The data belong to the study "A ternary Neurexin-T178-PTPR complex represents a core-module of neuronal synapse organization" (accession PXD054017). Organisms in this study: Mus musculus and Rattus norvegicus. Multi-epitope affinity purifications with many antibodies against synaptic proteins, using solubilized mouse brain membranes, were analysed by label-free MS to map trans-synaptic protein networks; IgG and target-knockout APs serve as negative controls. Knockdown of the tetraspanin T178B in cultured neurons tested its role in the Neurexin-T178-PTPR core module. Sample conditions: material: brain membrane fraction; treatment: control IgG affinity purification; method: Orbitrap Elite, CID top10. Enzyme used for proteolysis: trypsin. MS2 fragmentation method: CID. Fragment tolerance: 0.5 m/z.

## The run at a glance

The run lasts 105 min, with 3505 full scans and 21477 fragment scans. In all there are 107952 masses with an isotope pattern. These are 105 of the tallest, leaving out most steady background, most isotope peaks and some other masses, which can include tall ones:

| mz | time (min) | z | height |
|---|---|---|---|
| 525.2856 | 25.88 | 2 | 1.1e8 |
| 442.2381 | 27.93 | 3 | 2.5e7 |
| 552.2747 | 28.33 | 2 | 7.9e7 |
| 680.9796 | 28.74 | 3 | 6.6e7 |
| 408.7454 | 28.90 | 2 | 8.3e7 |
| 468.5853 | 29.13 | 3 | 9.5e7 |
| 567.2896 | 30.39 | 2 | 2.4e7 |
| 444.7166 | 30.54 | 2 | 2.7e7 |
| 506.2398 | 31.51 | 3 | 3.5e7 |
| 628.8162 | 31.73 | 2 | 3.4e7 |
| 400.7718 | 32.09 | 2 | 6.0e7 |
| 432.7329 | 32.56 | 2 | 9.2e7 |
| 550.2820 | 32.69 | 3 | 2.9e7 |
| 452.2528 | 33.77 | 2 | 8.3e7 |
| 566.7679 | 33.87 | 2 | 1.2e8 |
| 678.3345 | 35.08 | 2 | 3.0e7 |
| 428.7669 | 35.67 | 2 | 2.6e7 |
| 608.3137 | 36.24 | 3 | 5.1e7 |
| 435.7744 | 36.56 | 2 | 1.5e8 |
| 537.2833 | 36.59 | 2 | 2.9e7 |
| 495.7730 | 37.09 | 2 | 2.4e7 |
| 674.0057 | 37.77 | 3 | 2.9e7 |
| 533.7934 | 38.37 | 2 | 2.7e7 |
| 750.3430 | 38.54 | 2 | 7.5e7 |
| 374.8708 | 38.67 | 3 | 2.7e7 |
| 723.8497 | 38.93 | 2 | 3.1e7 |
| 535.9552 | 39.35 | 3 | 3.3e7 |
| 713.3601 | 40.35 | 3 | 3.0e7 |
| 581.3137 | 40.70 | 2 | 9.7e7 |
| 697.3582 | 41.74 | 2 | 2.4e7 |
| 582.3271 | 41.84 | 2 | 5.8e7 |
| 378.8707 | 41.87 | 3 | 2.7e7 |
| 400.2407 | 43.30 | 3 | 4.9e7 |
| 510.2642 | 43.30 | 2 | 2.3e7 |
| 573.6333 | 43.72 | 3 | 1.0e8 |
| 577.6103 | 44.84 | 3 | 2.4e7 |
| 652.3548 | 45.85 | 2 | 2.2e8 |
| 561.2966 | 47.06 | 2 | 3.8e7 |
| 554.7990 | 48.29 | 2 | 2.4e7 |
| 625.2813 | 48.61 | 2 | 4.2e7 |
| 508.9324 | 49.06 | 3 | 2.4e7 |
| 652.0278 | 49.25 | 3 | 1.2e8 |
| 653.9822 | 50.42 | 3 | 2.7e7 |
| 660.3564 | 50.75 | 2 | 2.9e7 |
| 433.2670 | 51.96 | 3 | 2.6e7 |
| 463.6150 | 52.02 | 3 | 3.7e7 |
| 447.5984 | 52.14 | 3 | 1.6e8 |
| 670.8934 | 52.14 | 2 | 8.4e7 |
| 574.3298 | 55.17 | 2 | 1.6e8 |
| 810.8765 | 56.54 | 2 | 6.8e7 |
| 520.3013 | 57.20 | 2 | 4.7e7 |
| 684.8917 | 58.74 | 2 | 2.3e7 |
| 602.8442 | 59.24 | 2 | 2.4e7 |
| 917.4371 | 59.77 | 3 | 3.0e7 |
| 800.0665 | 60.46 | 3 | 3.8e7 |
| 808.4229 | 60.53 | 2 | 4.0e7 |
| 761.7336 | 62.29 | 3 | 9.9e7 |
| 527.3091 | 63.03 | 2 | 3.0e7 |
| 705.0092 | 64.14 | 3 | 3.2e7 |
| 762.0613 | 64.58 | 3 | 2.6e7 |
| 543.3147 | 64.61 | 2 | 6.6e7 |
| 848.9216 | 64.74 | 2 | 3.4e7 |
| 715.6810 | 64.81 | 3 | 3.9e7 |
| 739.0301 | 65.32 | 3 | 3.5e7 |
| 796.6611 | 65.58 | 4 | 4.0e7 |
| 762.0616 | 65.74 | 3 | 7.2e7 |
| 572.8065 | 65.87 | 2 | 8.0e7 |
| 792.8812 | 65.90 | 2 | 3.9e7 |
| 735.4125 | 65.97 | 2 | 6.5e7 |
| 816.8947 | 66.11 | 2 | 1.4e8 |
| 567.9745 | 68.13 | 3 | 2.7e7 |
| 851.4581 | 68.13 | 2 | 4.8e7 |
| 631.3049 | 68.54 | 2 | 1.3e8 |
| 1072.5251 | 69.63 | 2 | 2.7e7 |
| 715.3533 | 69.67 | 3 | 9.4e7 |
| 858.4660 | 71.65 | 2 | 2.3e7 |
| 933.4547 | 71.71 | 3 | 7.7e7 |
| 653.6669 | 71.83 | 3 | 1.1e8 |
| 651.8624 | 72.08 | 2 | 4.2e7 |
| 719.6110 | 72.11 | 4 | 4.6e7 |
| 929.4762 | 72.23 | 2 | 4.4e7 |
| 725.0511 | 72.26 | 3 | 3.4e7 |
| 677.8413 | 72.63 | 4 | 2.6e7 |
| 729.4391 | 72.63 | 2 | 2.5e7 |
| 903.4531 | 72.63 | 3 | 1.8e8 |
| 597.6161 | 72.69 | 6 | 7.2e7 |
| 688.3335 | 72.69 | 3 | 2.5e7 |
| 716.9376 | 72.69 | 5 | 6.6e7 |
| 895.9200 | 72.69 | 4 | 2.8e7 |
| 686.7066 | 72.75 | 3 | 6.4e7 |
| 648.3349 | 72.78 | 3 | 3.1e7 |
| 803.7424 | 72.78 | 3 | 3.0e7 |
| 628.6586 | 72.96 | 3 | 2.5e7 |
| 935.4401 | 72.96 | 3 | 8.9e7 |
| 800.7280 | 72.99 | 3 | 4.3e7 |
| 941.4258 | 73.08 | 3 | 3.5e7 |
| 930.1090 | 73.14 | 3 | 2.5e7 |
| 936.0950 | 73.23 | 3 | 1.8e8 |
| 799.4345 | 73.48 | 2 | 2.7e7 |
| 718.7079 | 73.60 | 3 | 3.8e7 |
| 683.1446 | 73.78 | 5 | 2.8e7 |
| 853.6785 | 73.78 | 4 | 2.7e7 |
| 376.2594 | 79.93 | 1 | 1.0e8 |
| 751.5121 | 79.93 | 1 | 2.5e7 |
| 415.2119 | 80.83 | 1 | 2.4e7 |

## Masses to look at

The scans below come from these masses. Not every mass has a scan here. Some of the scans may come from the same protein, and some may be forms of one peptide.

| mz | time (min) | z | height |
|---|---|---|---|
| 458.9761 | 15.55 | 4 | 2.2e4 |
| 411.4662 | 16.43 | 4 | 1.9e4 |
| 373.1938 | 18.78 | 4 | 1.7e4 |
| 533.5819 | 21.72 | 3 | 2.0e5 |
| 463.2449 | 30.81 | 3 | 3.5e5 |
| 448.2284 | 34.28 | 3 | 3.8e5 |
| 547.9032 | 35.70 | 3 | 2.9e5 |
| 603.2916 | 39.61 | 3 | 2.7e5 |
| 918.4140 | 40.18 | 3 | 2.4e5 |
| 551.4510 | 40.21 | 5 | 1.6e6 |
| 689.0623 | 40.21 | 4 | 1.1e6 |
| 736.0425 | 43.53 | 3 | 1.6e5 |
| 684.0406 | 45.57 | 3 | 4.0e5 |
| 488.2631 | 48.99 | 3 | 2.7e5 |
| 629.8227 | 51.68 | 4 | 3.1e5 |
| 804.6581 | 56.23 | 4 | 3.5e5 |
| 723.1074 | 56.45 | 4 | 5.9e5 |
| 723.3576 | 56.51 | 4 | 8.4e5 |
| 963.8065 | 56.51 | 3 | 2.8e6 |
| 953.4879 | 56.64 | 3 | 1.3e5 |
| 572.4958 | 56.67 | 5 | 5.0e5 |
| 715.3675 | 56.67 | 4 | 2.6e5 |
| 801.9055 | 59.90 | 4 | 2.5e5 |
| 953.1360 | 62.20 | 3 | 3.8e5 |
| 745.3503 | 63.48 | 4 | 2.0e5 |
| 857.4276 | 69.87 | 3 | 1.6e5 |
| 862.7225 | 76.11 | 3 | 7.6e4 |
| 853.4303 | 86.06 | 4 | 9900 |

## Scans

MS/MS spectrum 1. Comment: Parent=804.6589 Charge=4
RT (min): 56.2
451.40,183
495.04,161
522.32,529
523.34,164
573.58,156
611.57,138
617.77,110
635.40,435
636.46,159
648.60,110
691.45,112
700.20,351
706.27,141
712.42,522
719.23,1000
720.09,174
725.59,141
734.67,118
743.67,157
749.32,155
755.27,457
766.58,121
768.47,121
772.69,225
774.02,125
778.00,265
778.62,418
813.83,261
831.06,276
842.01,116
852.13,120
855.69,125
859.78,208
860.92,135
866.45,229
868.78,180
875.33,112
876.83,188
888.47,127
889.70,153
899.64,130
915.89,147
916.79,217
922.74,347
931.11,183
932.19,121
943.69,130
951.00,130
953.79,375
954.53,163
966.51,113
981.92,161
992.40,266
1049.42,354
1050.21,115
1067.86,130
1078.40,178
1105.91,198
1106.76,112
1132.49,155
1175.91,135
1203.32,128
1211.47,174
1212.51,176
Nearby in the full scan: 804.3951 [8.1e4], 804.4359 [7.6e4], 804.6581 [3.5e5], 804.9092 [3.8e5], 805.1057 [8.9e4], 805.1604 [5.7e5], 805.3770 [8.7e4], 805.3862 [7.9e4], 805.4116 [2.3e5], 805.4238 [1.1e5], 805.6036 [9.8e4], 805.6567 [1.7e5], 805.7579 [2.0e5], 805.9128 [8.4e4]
Possible peptides:
  NS[Formyl]KPVHTTILNPHIHLMGDESAC[Carbamidomethyl]IAYIR (0.30)
  [Formyl]-NSKPVHTTILNPHIHLMGDESAC[Carbamidomethyl]IAYIR (0.25)
  NSK[Formyl]PVHTTILNPHIHLMGDESAC[Carbamidomethyl]IAYIR (0.10)
  NSKPVHT[Formyl]TILNPHIHLMGDESAC[Carbamidomethyl]IAYIR (0.10)
These differ only in where the modification sits.
Ions assigned under the best match:
  451.40 y3+
  522.32 y4+
  523.34 y4+ M+1
  635.40 y5+
  636.46 y5+ M+1
  691.45 b6+
  712.42 b19+++
  755.27 b20+++
  866.45 y7+
  922.74 b25+++
  943.69 y16++
  953.79 y25+++
  1049.42 y18++
  1067.86 b19++

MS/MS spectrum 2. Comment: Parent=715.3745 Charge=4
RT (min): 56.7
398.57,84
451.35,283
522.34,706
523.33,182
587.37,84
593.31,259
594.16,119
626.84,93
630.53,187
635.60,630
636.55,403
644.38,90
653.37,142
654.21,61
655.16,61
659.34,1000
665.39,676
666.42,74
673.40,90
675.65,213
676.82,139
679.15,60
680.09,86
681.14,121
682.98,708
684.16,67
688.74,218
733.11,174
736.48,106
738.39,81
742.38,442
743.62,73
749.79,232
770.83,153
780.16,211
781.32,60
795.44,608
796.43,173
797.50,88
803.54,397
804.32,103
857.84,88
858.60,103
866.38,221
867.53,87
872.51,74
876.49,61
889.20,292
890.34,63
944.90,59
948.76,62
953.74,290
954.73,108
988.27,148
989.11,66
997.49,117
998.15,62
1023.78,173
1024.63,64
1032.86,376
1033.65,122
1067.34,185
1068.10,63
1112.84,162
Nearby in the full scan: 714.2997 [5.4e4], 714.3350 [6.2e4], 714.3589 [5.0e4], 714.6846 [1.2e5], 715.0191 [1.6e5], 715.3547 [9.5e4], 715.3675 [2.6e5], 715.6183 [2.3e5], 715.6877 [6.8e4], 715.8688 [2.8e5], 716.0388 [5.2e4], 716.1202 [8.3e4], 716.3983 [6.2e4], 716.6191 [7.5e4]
Possible peptides:
  PVHTTILNPHIHLMGDESAC[Carbamidomethyl]IAYIR (0.90)
Ions assigned:
  451.35 y3+
  522.34 y4+
  523.33 y4+ M+1
  593.31 b16+++
  635.60 y5+
  665.39 b18+++
  681.14 b12++
  742.38 b20+++
  749.79 y13++
  795.44 y6+
  796.43 y6+ M+1
  858.60 b8-H2O+
  866.38 y7+
  867.53 y7+ M+1
  876.49 b8+
  889.20 b16++
  953.74 b17++ or y8+
  988.27 b18-H2O++
  997.49 b18++
  1023.78 b19-H2O++
  1032.86 b19++
  1112.84 b20++

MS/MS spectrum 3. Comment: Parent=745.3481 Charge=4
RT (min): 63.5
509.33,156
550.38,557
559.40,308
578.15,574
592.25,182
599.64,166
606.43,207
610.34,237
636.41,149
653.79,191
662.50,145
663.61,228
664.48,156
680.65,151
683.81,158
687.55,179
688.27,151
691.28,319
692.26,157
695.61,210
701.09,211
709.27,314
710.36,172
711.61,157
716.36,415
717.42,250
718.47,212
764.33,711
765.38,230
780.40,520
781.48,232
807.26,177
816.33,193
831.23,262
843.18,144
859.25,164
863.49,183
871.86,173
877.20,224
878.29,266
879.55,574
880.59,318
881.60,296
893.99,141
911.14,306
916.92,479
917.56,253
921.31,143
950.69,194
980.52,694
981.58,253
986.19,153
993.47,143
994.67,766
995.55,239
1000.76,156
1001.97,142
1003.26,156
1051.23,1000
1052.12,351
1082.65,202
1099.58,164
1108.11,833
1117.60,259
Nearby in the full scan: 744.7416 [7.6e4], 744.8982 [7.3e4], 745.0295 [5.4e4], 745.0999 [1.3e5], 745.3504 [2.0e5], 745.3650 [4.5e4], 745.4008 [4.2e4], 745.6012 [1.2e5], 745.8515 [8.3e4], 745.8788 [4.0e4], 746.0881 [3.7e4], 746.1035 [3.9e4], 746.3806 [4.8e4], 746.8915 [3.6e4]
Possible peptides:
  DNPEAAVHIFEGTHEN[Deamidated]PELIWNDSSR (0.65)
  DN[Deamidated]PEAAVHIFEGTHENPELIWNDSSR (0.05)
  DNPEAAVHIFEGTHENPELIWNDSSR via the M+1 peak (0.05)
Ions assigned under the best match:
  578.15 y5+
  691.28 b13++
  764.33 y6+
  765.38 y6+ M+1
  1051.23 b19++
  1108.11 b20++

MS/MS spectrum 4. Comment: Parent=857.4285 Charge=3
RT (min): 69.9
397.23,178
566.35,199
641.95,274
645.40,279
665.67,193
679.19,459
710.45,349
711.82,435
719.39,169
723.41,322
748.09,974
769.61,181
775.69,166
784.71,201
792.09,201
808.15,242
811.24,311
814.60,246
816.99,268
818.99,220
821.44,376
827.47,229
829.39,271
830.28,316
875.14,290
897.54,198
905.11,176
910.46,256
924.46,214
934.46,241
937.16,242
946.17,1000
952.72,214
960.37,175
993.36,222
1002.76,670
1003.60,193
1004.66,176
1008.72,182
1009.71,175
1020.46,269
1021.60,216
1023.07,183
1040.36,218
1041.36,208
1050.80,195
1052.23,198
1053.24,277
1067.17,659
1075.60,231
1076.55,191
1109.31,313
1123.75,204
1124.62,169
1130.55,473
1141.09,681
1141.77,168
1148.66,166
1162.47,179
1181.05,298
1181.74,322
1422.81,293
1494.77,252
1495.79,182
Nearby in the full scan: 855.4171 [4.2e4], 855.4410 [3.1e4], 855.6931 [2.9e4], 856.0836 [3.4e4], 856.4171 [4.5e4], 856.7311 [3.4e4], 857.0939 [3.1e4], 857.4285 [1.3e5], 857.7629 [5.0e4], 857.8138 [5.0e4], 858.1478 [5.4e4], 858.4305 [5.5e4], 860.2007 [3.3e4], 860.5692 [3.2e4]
Possible peptides:
  AHDLELPALDPDLENDDFFVRK via the M+1 peak (0.99)
Ions assigned:
  566.35 b5+
  641.95 y10++
  679.19 b6+
  711.82 y18+++
  748.09 y12++
  811.24 y6+
  829.39 b8-H2O+
  897.54 y15++
  946.17 y16++
  960.37 b9+
  1002.76 y17++
  1040.36 y8+
  1067.17 y18++
  1075.60 b10+
  1076.55 b10+ M+1
  1123.75 y19++
  1181.05 y20++
  1494.77 y12+
  1495.79 y12+ M+1

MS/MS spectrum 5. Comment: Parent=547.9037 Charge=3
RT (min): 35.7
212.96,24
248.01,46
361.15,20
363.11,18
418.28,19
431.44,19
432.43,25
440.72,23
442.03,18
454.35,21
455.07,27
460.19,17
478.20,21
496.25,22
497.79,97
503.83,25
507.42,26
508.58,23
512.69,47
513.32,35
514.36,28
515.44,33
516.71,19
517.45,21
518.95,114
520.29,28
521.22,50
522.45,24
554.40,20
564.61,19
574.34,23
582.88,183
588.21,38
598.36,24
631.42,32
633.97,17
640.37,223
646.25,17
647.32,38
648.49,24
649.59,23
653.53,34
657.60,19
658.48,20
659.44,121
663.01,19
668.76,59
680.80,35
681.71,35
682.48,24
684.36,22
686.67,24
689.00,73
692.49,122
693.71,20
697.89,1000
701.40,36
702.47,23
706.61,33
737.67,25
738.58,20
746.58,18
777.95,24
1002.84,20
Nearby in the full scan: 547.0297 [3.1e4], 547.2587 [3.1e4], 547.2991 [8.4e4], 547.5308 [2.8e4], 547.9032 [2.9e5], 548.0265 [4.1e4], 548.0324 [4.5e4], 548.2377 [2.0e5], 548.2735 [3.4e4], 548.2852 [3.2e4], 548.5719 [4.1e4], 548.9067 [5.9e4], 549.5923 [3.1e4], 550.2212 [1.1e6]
Possible peptides:
  SC[Carbamidomethyl]DDGLNTFRDEGR (0.99)
Ions assigned:
  248.01 b2+
  361.15 y3+
  440.72 y7++
  478.20 b4+
  497.79 y8++
  518.95 y13+++
  582.88 y10++
  640.37 y11++
  697.89 y12++
  777.95 y13++

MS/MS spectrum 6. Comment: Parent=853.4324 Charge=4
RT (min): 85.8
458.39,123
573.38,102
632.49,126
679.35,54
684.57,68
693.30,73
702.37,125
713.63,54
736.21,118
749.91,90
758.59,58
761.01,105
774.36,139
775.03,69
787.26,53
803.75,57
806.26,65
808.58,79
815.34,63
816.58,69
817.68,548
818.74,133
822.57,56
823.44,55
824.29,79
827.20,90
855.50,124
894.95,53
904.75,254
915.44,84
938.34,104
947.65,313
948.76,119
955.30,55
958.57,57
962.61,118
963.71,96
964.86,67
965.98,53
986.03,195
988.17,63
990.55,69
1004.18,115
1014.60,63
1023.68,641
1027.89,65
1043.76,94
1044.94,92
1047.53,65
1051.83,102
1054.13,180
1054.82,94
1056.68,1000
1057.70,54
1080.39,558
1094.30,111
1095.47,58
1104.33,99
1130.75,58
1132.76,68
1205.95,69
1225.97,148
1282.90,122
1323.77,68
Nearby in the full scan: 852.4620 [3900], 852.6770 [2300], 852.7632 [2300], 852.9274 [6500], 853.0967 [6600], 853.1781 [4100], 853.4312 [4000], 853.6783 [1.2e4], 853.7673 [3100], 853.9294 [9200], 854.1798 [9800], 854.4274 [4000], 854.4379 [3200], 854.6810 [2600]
Possible peptides: no confident match

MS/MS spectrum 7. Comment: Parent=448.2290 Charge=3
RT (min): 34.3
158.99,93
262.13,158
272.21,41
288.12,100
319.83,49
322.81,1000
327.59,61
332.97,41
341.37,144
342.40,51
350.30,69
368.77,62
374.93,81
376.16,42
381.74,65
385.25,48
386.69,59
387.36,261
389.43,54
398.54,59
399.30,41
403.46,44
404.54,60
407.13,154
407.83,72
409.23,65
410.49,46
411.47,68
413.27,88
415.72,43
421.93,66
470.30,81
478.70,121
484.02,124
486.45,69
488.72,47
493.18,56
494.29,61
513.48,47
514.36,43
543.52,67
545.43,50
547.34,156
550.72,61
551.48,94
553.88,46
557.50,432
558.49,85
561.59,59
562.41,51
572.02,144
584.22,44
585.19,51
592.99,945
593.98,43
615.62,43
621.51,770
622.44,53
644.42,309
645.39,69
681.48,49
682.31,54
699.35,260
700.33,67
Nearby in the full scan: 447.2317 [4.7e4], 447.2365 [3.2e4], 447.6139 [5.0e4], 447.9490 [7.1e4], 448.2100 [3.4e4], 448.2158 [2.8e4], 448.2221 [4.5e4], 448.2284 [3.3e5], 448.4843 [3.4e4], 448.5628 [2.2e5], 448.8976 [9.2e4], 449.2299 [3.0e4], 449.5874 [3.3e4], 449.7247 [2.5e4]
Possible peptides:
  TGAFHANPC[Carbamidomethyl]VLR (0.99)
Ions assigned:
  158.99 b2+
  288.12 y2+
  322.81 y5++ or y8+++
  341.37 b7-H2O++
  387.36 y3+
  478.70 b9++
  484.02 y8++
  547.34 y4+
  557.50 y9++
  592.99 y10++
  621.51 y11++
  644.42 y5+
  645.39 y5+ M+1
  699.35 b7+
  700.33 b7+ M+1

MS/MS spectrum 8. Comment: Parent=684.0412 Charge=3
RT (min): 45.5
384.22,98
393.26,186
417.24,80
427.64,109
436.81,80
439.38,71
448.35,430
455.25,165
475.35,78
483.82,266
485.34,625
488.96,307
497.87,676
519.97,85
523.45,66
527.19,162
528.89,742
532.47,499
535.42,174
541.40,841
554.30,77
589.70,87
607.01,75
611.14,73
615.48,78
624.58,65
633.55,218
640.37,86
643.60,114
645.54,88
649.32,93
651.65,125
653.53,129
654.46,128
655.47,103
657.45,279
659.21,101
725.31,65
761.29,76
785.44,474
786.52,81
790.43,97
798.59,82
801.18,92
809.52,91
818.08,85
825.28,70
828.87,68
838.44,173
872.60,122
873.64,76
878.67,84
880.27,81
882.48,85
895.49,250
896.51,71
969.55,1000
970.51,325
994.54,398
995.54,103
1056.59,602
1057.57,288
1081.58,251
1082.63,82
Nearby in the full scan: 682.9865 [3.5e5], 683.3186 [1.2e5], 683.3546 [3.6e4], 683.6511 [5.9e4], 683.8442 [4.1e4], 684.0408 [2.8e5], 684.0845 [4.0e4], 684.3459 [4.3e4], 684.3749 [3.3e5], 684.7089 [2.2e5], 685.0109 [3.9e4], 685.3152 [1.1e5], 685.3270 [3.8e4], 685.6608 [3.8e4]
Possible peptides: no reliable match

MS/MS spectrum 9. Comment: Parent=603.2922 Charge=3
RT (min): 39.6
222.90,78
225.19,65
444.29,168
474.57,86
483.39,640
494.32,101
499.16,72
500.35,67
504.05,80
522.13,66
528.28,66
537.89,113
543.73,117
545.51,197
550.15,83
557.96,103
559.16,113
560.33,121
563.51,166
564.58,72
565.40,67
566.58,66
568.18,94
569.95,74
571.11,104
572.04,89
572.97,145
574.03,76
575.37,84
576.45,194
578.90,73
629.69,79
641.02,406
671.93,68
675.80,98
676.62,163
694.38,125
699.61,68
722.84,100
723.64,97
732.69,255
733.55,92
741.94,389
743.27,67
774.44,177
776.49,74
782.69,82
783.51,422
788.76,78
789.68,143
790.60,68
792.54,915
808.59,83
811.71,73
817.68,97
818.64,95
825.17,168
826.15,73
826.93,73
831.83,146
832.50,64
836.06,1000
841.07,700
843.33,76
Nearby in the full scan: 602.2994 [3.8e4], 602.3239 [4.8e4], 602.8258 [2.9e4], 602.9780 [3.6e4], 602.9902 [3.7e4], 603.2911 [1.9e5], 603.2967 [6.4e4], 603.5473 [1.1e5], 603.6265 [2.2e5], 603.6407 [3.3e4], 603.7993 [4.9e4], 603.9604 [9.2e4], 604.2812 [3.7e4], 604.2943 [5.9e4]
Possible peptides:
  HSTSDLSDATFSDIRR (0.99)
Ions assigned:
  444.29 y3+
  483.39 y8++
  559.16 y4+
  641.02 y11++ or b6+
  741.94 y13++
  792.54 y14++
  817.68 b15++
  836.06 y15++
  843.33 b8+

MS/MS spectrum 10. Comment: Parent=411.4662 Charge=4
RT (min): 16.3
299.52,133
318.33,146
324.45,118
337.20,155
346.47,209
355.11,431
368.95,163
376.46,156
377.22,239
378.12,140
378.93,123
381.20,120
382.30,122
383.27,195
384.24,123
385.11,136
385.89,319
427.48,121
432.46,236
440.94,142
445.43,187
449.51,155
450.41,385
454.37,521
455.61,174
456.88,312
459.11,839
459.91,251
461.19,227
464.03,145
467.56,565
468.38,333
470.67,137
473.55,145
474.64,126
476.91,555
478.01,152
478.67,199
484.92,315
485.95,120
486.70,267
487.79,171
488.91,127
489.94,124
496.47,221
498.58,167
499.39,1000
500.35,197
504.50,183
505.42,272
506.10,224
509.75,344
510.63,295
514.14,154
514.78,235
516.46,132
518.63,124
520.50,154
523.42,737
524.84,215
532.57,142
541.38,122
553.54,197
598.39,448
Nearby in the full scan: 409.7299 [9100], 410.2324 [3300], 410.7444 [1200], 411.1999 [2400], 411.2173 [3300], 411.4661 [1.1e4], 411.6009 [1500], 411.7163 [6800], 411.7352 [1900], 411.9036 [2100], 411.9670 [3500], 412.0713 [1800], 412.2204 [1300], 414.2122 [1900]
Possible peptides:
  ANHHGSSPEQVVRPK (0.99)
Ions assigned:
  459.11 b9++
  476.91 y8++
  499.39 y4+
  500.35 y4+ M+1
  520.50 y9++
  523.42 b10++
  598.39 y5+

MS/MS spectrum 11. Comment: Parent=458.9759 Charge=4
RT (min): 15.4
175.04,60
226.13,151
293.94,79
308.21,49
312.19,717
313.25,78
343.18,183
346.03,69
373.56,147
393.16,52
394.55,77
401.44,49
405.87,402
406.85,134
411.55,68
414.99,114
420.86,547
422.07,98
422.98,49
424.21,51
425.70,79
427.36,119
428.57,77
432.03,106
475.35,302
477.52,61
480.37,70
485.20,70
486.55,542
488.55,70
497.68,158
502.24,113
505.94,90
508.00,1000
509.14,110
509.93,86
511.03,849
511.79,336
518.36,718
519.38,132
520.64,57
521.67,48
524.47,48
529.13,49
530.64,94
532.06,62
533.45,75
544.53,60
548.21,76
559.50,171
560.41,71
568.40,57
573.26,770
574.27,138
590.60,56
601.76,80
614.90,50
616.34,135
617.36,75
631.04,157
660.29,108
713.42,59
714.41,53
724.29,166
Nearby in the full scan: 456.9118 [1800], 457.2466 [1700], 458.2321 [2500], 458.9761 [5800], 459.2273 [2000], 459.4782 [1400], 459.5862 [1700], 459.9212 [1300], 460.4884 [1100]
Possible peptides:
  ARDTEPKPGLHGM[Oxidation]DHR (0.99)
Ions assigned:
  175.04 y1+
  312.19 y2+
  343.18 b3+
  420.86 b12+++ or y11+++
  427.36 y3+
  497.68 y13+++
  508.00 b14+++
  518.36 y9++
  533.45 b10++
  573.26 b5+
  574.27 y4+
  601.76 b11++
  631.04 y11++

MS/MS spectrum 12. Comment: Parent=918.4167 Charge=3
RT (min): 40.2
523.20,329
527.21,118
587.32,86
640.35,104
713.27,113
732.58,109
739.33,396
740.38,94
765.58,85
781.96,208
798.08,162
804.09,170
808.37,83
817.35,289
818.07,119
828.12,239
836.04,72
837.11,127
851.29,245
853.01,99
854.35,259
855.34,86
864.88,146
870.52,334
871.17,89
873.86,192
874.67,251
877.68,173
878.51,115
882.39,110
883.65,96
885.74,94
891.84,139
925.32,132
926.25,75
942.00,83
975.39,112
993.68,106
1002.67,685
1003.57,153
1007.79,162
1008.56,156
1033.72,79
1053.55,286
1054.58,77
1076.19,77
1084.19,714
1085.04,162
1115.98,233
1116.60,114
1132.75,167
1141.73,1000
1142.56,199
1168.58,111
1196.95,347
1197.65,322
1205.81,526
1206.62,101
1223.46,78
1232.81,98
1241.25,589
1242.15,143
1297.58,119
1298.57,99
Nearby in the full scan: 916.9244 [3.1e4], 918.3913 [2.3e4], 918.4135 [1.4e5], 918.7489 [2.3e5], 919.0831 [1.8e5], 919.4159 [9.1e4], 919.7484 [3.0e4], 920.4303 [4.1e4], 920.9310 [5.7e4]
Possible peptides:
  SGGAAQDYWALAHKEDKADTDTSC[Carbamidomethyl]R (0.99)
Ions assigned:
  523.20 y4+
  527.21 y9++
  587.32 b7+ or b12-H2O++
  713.27 y12++
  739.33 y6+
  740.38 y6+ M+1
  781.96 y13++
  817.35 y14++
  854.35 y7+
  855.34 y7+ M+1
  870.52 y23+++
  873.86 y15++
  925.32 y8+
  926.25 y8+ M+1
  1002.67 y17++
  1053.55 y9+
  1054.58 y9+ M+1
  1084.19 y18++
  1115.98 b21++
  1141.73 y19++
  1168.58 y10+
  1205.81 y20++
  1241.25 y21++
  1297.58 y11+
  1298.57 y11+ M+1

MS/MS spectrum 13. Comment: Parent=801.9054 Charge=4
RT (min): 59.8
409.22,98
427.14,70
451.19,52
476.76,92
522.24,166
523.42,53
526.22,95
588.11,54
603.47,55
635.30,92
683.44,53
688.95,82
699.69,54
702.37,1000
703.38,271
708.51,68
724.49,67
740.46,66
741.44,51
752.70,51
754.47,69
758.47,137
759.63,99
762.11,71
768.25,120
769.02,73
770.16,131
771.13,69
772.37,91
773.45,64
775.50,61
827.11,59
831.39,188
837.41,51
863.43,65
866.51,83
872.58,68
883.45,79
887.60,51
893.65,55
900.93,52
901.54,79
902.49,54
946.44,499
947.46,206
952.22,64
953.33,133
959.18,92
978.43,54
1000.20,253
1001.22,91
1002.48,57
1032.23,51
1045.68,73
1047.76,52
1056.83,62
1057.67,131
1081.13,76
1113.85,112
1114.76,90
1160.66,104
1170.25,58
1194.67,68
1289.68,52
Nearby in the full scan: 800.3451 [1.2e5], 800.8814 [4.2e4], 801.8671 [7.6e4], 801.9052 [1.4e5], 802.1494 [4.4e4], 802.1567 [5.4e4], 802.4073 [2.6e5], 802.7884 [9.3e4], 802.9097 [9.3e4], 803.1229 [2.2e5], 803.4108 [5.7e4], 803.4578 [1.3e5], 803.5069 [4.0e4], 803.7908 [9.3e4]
Possible peptides:
  NSKPVHTTILN[Deamidated]PHIHLM[Oxidation]GDESAC[Carbamidomethyl]IAYIR (0.25)
Ions assigned:
  409.22 b4-H2O+
  427.14 b4+
  451.19 y3+
  522.24 y4+
  523.42 y4+ M+1
  526.22 b5+
  635.30 y5+
  702.37 b19-H2O+++
  866.51 y7+
  953.33 y8+
  959.18 y25+++
  978.43 b9+
  1000.20 y17++
  1057.67 y18++
  1113.85 y19++

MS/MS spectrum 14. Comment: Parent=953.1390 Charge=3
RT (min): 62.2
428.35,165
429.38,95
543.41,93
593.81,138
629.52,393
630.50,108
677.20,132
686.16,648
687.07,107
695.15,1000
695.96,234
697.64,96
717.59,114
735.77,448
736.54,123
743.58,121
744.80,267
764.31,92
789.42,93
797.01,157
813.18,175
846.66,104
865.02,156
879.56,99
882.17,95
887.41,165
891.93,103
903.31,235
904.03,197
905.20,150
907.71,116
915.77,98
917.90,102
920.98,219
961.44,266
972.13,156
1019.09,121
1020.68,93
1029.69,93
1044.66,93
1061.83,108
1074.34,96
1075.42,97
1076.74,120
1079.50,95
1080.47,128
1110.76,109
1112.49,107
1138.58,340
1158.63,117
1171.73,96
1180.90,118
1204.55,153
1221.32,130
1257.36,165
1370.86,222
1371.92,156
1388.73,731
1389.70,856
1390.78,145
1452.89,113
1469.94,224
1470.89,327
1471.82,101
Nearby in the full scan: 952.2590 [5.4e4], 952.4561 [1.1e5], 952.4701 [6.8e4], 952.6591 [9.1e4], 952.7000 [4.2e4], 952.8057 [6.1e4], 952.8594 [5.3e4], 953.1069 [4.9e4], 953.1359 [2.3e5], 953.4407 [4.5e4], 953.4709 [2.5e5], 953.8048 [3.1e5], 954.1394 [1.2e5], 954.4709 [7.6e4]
Possible peptides:
  QVSVTNDGSQLGALVPSEC[Carbamidomethyl]GDLSDPALK (0.99)
Ions assigned:
  428.35 y4+
  543.41 y5+
  629.52 b6+
  677.20 b14-H2O++
  686.16 b14++
  695.15 y13++
  735.77 b15++
  743.58 y7+
  744.80 y14++
  865.02 y17++
  891.93 b18++
  915.77 y9+
  972.13 b19++
  1204.55 y11+
  1370.86 b14+
  1371.92 b14+ M+1
  1388.73 y13+
  1469.94 b15+

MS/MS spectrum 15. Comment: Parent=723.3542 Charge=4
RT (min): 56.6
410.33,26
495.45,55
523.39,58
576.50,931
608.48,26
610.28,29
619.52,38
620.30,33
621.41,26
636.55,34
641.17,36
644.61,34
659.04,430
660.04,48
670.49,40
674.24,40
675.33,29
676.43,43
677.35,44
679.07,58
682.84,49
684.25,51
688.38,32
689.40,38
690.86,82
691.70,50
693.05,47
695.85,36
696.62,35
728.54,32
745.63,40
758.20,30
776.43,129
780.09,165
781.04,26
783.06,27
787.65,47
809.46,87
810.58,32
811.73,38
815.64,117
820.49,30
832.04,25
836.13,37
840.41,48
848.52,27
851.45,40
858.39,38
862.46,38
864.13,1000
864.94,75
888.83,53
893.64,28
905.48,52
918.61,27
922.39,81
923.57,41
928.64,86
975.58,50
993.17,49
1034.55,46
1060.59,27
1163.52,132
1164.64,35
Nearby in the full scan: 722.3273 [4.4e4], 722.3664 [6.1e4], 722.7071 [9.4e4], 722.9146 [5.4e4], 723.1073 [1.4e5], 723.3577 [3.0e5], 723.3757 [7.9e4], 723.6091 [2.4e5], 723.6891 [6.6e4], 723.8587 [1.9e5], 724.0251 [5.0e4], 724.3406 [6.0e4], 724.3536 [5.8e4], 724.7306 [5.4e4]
Possible peptides:
  LIDDYGVEEEPAELPEGTSLTVDNKR via the M+1 peak (0.65)
  LIDDYGVEEEPAELPEGTSLTVDN[Deamidated]KR (0.05)
A deamidated peptide is hard to tell from a heavier isotope of the unmodified one.
Ions assigned under the best match:
  576.50 y16+++
  659.04 y12++
  677.35 b6+
  776.43 b7+
  780.09 y14++
  815.64 y15++
  864.13 y16++
  905.48 b8+
  928.64 y17++
  993.17 y18++
  1034.55 b9+
  1163.52 b10+
  1164.64 b10+ M+1

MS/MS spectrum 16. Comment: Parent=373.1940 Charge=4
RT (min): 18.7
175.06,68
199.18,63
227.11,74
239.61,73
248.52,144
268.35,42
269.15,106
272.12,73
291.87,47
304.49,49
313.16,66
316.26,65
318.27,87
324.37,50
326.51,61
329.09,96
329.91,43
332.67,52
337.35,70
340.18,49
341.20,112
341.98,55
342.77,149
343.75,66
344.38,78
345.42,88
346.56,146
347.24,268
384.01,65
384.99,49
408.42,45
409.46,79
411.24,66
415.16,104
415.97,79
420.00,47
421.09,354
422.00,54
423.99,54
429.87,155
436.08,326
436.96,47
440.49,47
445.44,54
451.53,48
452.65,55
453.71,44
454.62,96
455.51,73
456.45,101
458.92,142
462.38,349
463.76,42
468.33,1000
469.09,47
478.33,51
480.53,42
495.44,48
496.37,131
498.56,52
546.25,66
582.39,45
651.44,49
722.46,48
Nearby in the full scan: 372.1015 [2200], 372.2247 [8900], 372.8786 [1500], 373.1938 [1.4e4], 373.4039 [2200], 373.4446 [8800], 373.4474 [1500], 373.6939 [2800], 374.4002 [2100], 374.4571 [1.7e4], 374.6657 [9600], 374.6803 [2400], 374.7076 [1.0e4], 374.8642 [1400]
Possible peptides:
  SPRPGSSVPEHSPR (0.99)
Ions assigned:
  175.06 y1+
  248.52 b5++ or y4++
  272.12 y2+
  341.20 b3+
  421.09 b4-NH3+
  422.00 b4-NH3+ M+1
  436.08 y12+++
  454.62 y8++
  468.33 y13+++
  496.37 y4+
  582.39 b6+
  722.46 y6+

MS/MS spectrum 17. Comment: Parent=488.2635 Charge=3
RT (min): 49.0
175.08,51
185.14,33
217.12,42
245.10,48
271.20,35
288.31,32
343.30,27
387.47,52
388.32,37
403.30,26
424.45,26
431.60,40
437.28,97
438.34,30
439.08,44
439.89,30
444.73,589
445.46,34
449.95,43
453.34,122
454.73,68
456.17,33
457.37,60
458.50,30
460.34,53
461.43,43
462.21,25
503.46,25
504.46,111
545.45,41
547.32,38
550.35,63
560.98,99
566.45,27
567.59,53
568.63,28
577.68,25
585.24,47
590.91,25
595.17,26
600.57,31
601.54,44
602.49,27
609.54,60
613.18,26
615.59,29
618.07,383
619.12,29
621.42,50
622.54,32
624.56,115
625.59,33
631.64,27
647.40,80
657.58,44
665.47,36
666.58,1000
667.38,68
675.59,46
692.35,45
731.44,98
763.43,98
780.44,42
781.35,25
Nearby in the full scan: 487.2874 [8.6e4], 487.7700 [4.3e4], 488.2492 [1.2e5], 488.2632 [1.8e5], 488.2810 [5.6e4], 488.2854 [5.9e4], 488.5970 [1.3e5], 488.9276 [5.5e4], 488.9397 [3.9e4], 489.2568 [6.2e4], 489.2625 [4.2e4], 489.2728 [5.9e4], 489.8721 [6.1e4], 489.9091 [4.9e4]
Possible peptides:
  MPNIVKDDLYVR (0.99)
Ions assigned:
  175.08 y1+
  343.30 b3+
  437.28 y3+
  438.34 y3+ M+1
  444.73 y11+++
  456.17 b4+
  504.46 y8++
  550.35 y4+
  560.98 y9++
  618.07 y10++
  647.40 y5-H2O+
  666.58 y11++
  763.43 y6-NH3+

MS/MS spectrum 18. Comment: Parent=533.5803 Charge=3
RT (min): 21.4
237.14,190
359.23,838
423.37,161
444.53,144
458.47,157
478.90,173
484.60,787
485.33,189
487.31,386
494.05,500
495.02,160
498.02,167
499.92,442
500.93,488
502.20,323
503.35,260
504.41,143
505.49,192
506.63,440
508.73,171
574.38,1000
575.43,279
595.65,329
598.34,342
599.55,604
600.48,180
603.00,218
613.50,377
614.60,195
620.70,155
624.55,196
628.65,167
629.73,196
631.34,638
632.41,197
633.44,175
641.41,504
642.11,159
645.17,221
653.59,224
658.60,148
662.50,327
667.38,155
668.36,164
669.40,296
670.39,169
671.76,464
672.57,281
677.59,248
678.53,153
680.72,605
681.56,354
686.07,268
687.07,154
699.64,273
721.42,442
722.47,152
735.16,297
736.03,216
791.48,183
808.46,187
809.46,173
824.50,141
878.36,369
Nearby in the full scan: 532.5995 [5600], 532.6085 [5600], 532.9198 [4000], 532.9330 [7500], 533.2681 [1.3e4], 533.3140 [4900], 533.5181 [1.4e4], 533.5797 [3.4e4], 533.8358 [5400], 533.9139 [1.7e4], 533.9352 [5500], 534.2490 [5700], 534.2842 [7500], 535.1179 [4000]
Possible peptides:
  RDETEC[Carbamidomethyl]SFSKPSR (0.99)
Ions assigned:
  359.23 y3+
  484.60 y8++
  487.31 y4+
  502.20 b4+
  574.38 y5+
  575.43 y5+ M+1
  620.70 b10++
  631.34 b5+
  632.41 b5+ M+1
  669.40 b11++
  721.42 y6+
  722.47 y6+ M+1
  808.46 y7+
  878.36 b7+

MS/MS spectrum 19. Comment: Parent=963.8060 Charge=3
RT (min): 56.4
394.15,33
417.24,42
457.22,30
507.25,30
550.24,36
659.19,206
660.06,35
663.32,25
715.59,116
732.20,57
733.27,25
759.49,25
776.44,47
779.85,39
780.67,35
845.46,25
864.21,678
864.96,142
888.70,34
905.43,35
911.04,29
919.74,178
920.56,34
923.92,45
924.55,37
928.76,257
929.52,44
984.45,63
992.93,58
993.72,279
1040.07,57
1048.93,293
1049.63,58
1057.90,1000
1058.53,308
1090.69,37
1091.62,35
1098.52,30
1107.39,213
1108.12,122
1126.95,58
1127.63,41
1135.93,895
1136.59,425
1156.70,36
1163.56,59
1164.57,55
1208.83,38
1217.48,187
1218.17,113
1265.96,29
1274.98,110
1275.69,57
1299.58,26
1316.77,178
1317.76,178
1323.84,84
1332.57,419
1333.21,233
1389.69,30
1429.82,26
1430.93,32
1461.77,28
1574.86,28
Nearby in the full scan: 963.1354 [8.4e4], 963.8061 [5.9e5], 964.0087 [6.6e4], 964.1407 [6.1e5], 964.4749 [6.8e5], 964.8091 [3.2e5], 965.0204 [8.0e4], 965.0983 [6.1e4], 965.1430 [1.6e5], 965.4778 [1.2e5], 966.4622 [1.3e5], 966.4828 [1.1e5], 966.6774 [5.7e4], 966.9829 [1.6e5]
Possible peptides:
  LIDDYGVEEEPAELPEGTSLTVDNKR (0.99)
Ions assigned:
  417.24 y3+
  457.22 b4+
  659.19 y12++ or b6-H2O+
  715.59 y13++
  776.44 b7+
  779.85 y14++
  845.46 y7+
  864.21 y16++
  905.43 b8+
  919.74 y17-H2O++ or b17-H2O++
  928.76 y17++ or b17++
  992.93 y18++
  1048.93 y19-H2O++ or y19-NH3++
  1057.90 y19++
  1090.69 y10+
  1107.39 y20++
  1135.93 y21++
  1163.56 b10+
  1164.57 b10+ M+1
  1217.48 y22++
  1274.98 y23++
  1299.58 y12-NH3+
  1316.77 y12+
  1317.76 y12+ M+1
  1332.57 y24++
  1429.82 y13+

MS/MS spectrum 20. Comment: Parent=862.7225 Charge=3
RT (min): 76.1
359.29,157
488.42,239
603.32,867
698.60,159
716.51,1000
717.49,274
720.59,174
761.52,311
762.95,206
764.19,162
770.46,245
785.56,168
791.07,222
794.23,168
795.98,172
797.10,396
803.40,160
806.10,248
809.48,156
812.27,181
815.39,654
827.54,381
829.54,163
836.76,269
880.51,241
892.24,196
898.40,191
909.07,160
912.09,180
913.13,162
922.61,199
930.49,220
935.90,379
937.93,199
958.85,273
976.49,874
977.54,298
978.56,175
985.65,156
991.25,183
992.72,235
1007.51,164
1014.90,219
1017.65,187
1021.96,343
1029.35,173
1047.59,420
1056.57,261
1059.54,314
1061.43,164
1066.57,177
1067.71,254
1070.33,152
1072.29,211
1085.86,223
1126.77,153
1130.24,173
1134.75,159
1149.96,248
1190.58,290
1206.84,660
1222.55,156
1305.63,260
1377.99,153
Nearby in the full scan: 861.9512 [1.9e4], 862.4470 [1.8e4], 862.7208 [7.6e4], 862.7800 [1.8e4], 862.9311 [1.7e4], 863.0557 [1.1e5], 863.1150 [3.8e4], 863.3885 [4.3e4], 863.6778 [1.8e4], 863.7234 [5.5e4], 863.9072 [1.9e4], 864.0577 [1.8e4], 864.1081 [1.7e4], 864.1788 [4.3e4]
Possible peptides:
  DVLDC[Propionamide]VVDEMDFSAMELDEALR (0.85)
Ions assigned:
  359.29 y3+
  488.42 y4+
  603.32 y5+
  716.51 y6+
  717.49 y6+ M+1
  761.52 b13-H2O++
  770.46 b13++
  797.10 b14-H2O++
  806.10 b14++
  815.39 b7+
  827.54 y7-H2O+
  930.49 b8+
  935.90 b16++ or y16++
  976.49 y8+
  977.54 y8+ M+1
  985.65 y17++
  992.72 b17++
  1047.59 y9+
  1059.54 b9+
  1130.24 y19++
  1134.75 y10+
  1149.96 b20++
  1190.58 b10+
  1206.84 b21++
  1305.63 b11+

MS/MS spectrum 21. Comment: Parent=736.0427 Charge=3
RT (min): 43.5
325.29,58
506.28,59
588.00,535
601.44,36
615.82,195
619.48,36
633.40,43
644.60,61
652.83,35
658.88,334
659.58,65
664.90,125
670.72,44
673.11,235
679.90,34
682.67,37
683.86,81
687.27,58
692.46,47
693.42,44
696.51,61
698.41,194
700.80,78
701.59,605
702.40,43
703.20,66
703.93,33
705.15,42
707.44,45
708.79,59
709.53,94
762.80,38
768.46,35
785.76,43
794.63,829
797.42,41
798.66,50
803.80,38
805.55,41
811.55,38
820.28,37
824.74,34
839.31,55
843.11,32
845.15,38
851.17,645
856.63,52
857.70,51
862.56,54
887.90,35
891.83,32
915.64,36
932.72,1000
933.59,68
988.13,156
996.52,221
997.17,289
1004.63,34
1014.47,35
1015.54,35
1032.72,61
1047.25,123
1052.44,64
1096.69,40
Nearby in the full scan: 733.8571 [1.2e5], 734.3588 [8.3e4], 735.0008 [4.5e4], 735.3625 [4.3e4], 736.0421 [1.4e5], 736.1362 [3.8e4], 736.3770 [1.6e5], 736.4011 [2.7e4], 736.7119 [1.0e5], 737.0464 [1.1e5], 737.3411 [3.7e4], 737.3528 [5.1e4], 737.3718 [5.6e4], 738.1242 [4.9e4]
Possible peptides:
  ITQYLDAGGIPRTAQSEETR (0.98)
Ions assigned:
  506.28 b4+
  588.00 y10++
  619.48 b5+
  658.88 y18-H2O+++
  664.90 y18+++
  673.11 y12++
  698.41 y19+++
  701.59 y13++
  794.63 y15++
  805.55 b7+
  820.28 y7+
  851.17 y16++
  862.56 b8+
  932.72 y17++
  996.52 y18++
  1047.25 y19++

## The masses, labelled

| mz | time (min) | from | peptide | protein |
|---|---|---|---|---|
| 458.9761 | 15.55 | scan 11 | ARDTEPKPGLHGM[Oxidation]DHR | Iqsec1 |
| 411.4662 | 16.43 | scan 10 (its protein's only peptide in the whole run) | ANHHGSSPEQVVRPK | Pja2 (rests on one peptide) |
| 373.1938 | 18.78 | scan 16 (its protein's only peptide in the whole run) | SPRPGSSVPEHSPR | Ulk1 (rests on one peptide) |
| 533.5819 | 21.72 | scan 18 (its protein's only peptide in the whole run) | RDETEC[Carbamidomethyl]SFSKPSR | Plekhg1 (rests on one peptide) |
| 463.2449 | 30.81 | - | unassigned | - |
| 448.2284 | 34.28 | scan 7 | TGAFHANPC[Carbamidomethyl]VLR | Lmo7 |
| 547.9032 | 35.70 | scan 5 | SC[Carbamidomethyl]DDGLNTFRDEGR | Arhgap23 |
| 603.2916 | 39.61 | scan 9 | HSTSDLSDATFSDIRR | Arhgap23 |
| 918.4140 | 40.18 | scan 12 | SGGAAQDYWALAHKEDKADTDTSC[Carbamidomethyl]R | Iqsec1 |
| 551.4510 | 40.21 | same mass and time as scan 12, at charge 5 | SGGAAQDYWALAHKEDKADTDTSC[Carbamidomethyl]R | Iqsec1 |
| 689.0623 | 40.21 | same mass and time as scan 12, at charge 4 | SGGAAQDYWALAHKEDKADTDTSC[Carbamidomethyl]R | Iqsec1 |
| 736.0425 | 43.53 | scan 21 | ITQYLDAGGIPRTAQSEETR | Camk2a |
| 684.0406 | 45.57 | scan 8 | unassigned | - |
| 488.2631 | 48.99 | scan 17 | MPNIVKDDLYVR | Lmo7 |
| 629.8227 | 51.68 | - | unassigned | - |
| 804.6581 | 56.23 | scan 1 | NS[Formyl]KPVHTTILNPHIHLMGDESAC[Carbamidomethyl]IAYIR (only a guess) | Camk2a, if the peptide is right |
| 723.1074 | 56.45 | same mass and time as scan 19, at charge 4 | LIDDYGVEEEPAELPEGTSLTVDNKR | Pura |
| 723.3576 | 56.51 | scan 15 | LIDDYGVEEEPAELPEGTSLTVDNKR via the M+1 peak (uncertain) | Pura, if the peptide is right |
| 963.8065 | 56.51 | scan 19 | LIDDYGVEEEPAELPEGTSLTVDNKR | Pura |
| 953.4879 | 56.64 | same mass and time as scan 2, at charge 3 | PVHTTILNPHIHLMGDESAC[Carbamidomethyl]IAYIR | Camk2a |
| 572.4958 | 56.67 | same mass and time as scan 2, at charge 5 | PVHTTILNPHIHLMGDESAC[Carbamidomethyl]IAYIR | Camk2a |
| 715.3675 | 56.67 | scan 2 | PVHTTILNPHIHLMGDESAC[Carbamidomethyl]IAYIR | Camk2a |
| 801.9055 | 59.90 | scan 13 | NSKPVHTTILN[Deamidated]PHIHLM[Oxidation]GDESAC[Carbamidomethyl]IAYIR (only a guess) | Camk2a, if the peptide is right |
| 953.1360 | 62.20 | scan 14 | QVSVTNDGSQLGALVPSEC[Carbamidomethyl]GDLSDPALK | Iqsec1 |
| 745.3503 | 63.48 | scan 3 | DNPEAAVHIFEGTHEN[Deamidated]PELIWNDSSR (uncertain) | Dnajc13, if the peptide is right |
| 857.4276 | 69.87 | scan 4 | AHDLELPALDPDLENDDFFVRK via the M+1 peak | Lmo7 |
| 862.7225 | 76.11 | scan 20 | DVLDC[Propionamide]VVDEMDFSAMELDEALR | Iqsec1 |
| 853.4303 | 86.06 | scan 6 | unassigned | - |

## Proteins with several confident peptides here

- Scans 2 and 21: 2 peptides of Calcium/calmodulin-dependent protein kinase type II subunit alpha (Camk2a, P11798, Mus musculus). These scans cover residues 409-453 of its 478 residues. Scans 1 and 13 may belong here too.
- Scans 4, 7 and 17: 3 peptides of LIM domain only 7 (Lmo7, A0AAQ4VMW3, Mus musculus). These scans cover residues 341-352 and 446-479 of its 1713 residues.
- Scans 5 and 9: 2 peptides of Rho GTPase-activating protein 23 (Arhgap23, Q69ZH9, Mus musculus). These scans cover residues 619-632 and 672-687 of its 1483 residues.
- Scans 11, 12, 14 and 20: 4 peptides of IQ motif and SEC7 domain-containing protein 1 (Iqsec1, Q8R0S2, Mus musculus). These scans cover residues 195-222, 274-289, 334-358 and 586-607 of its 961 residues.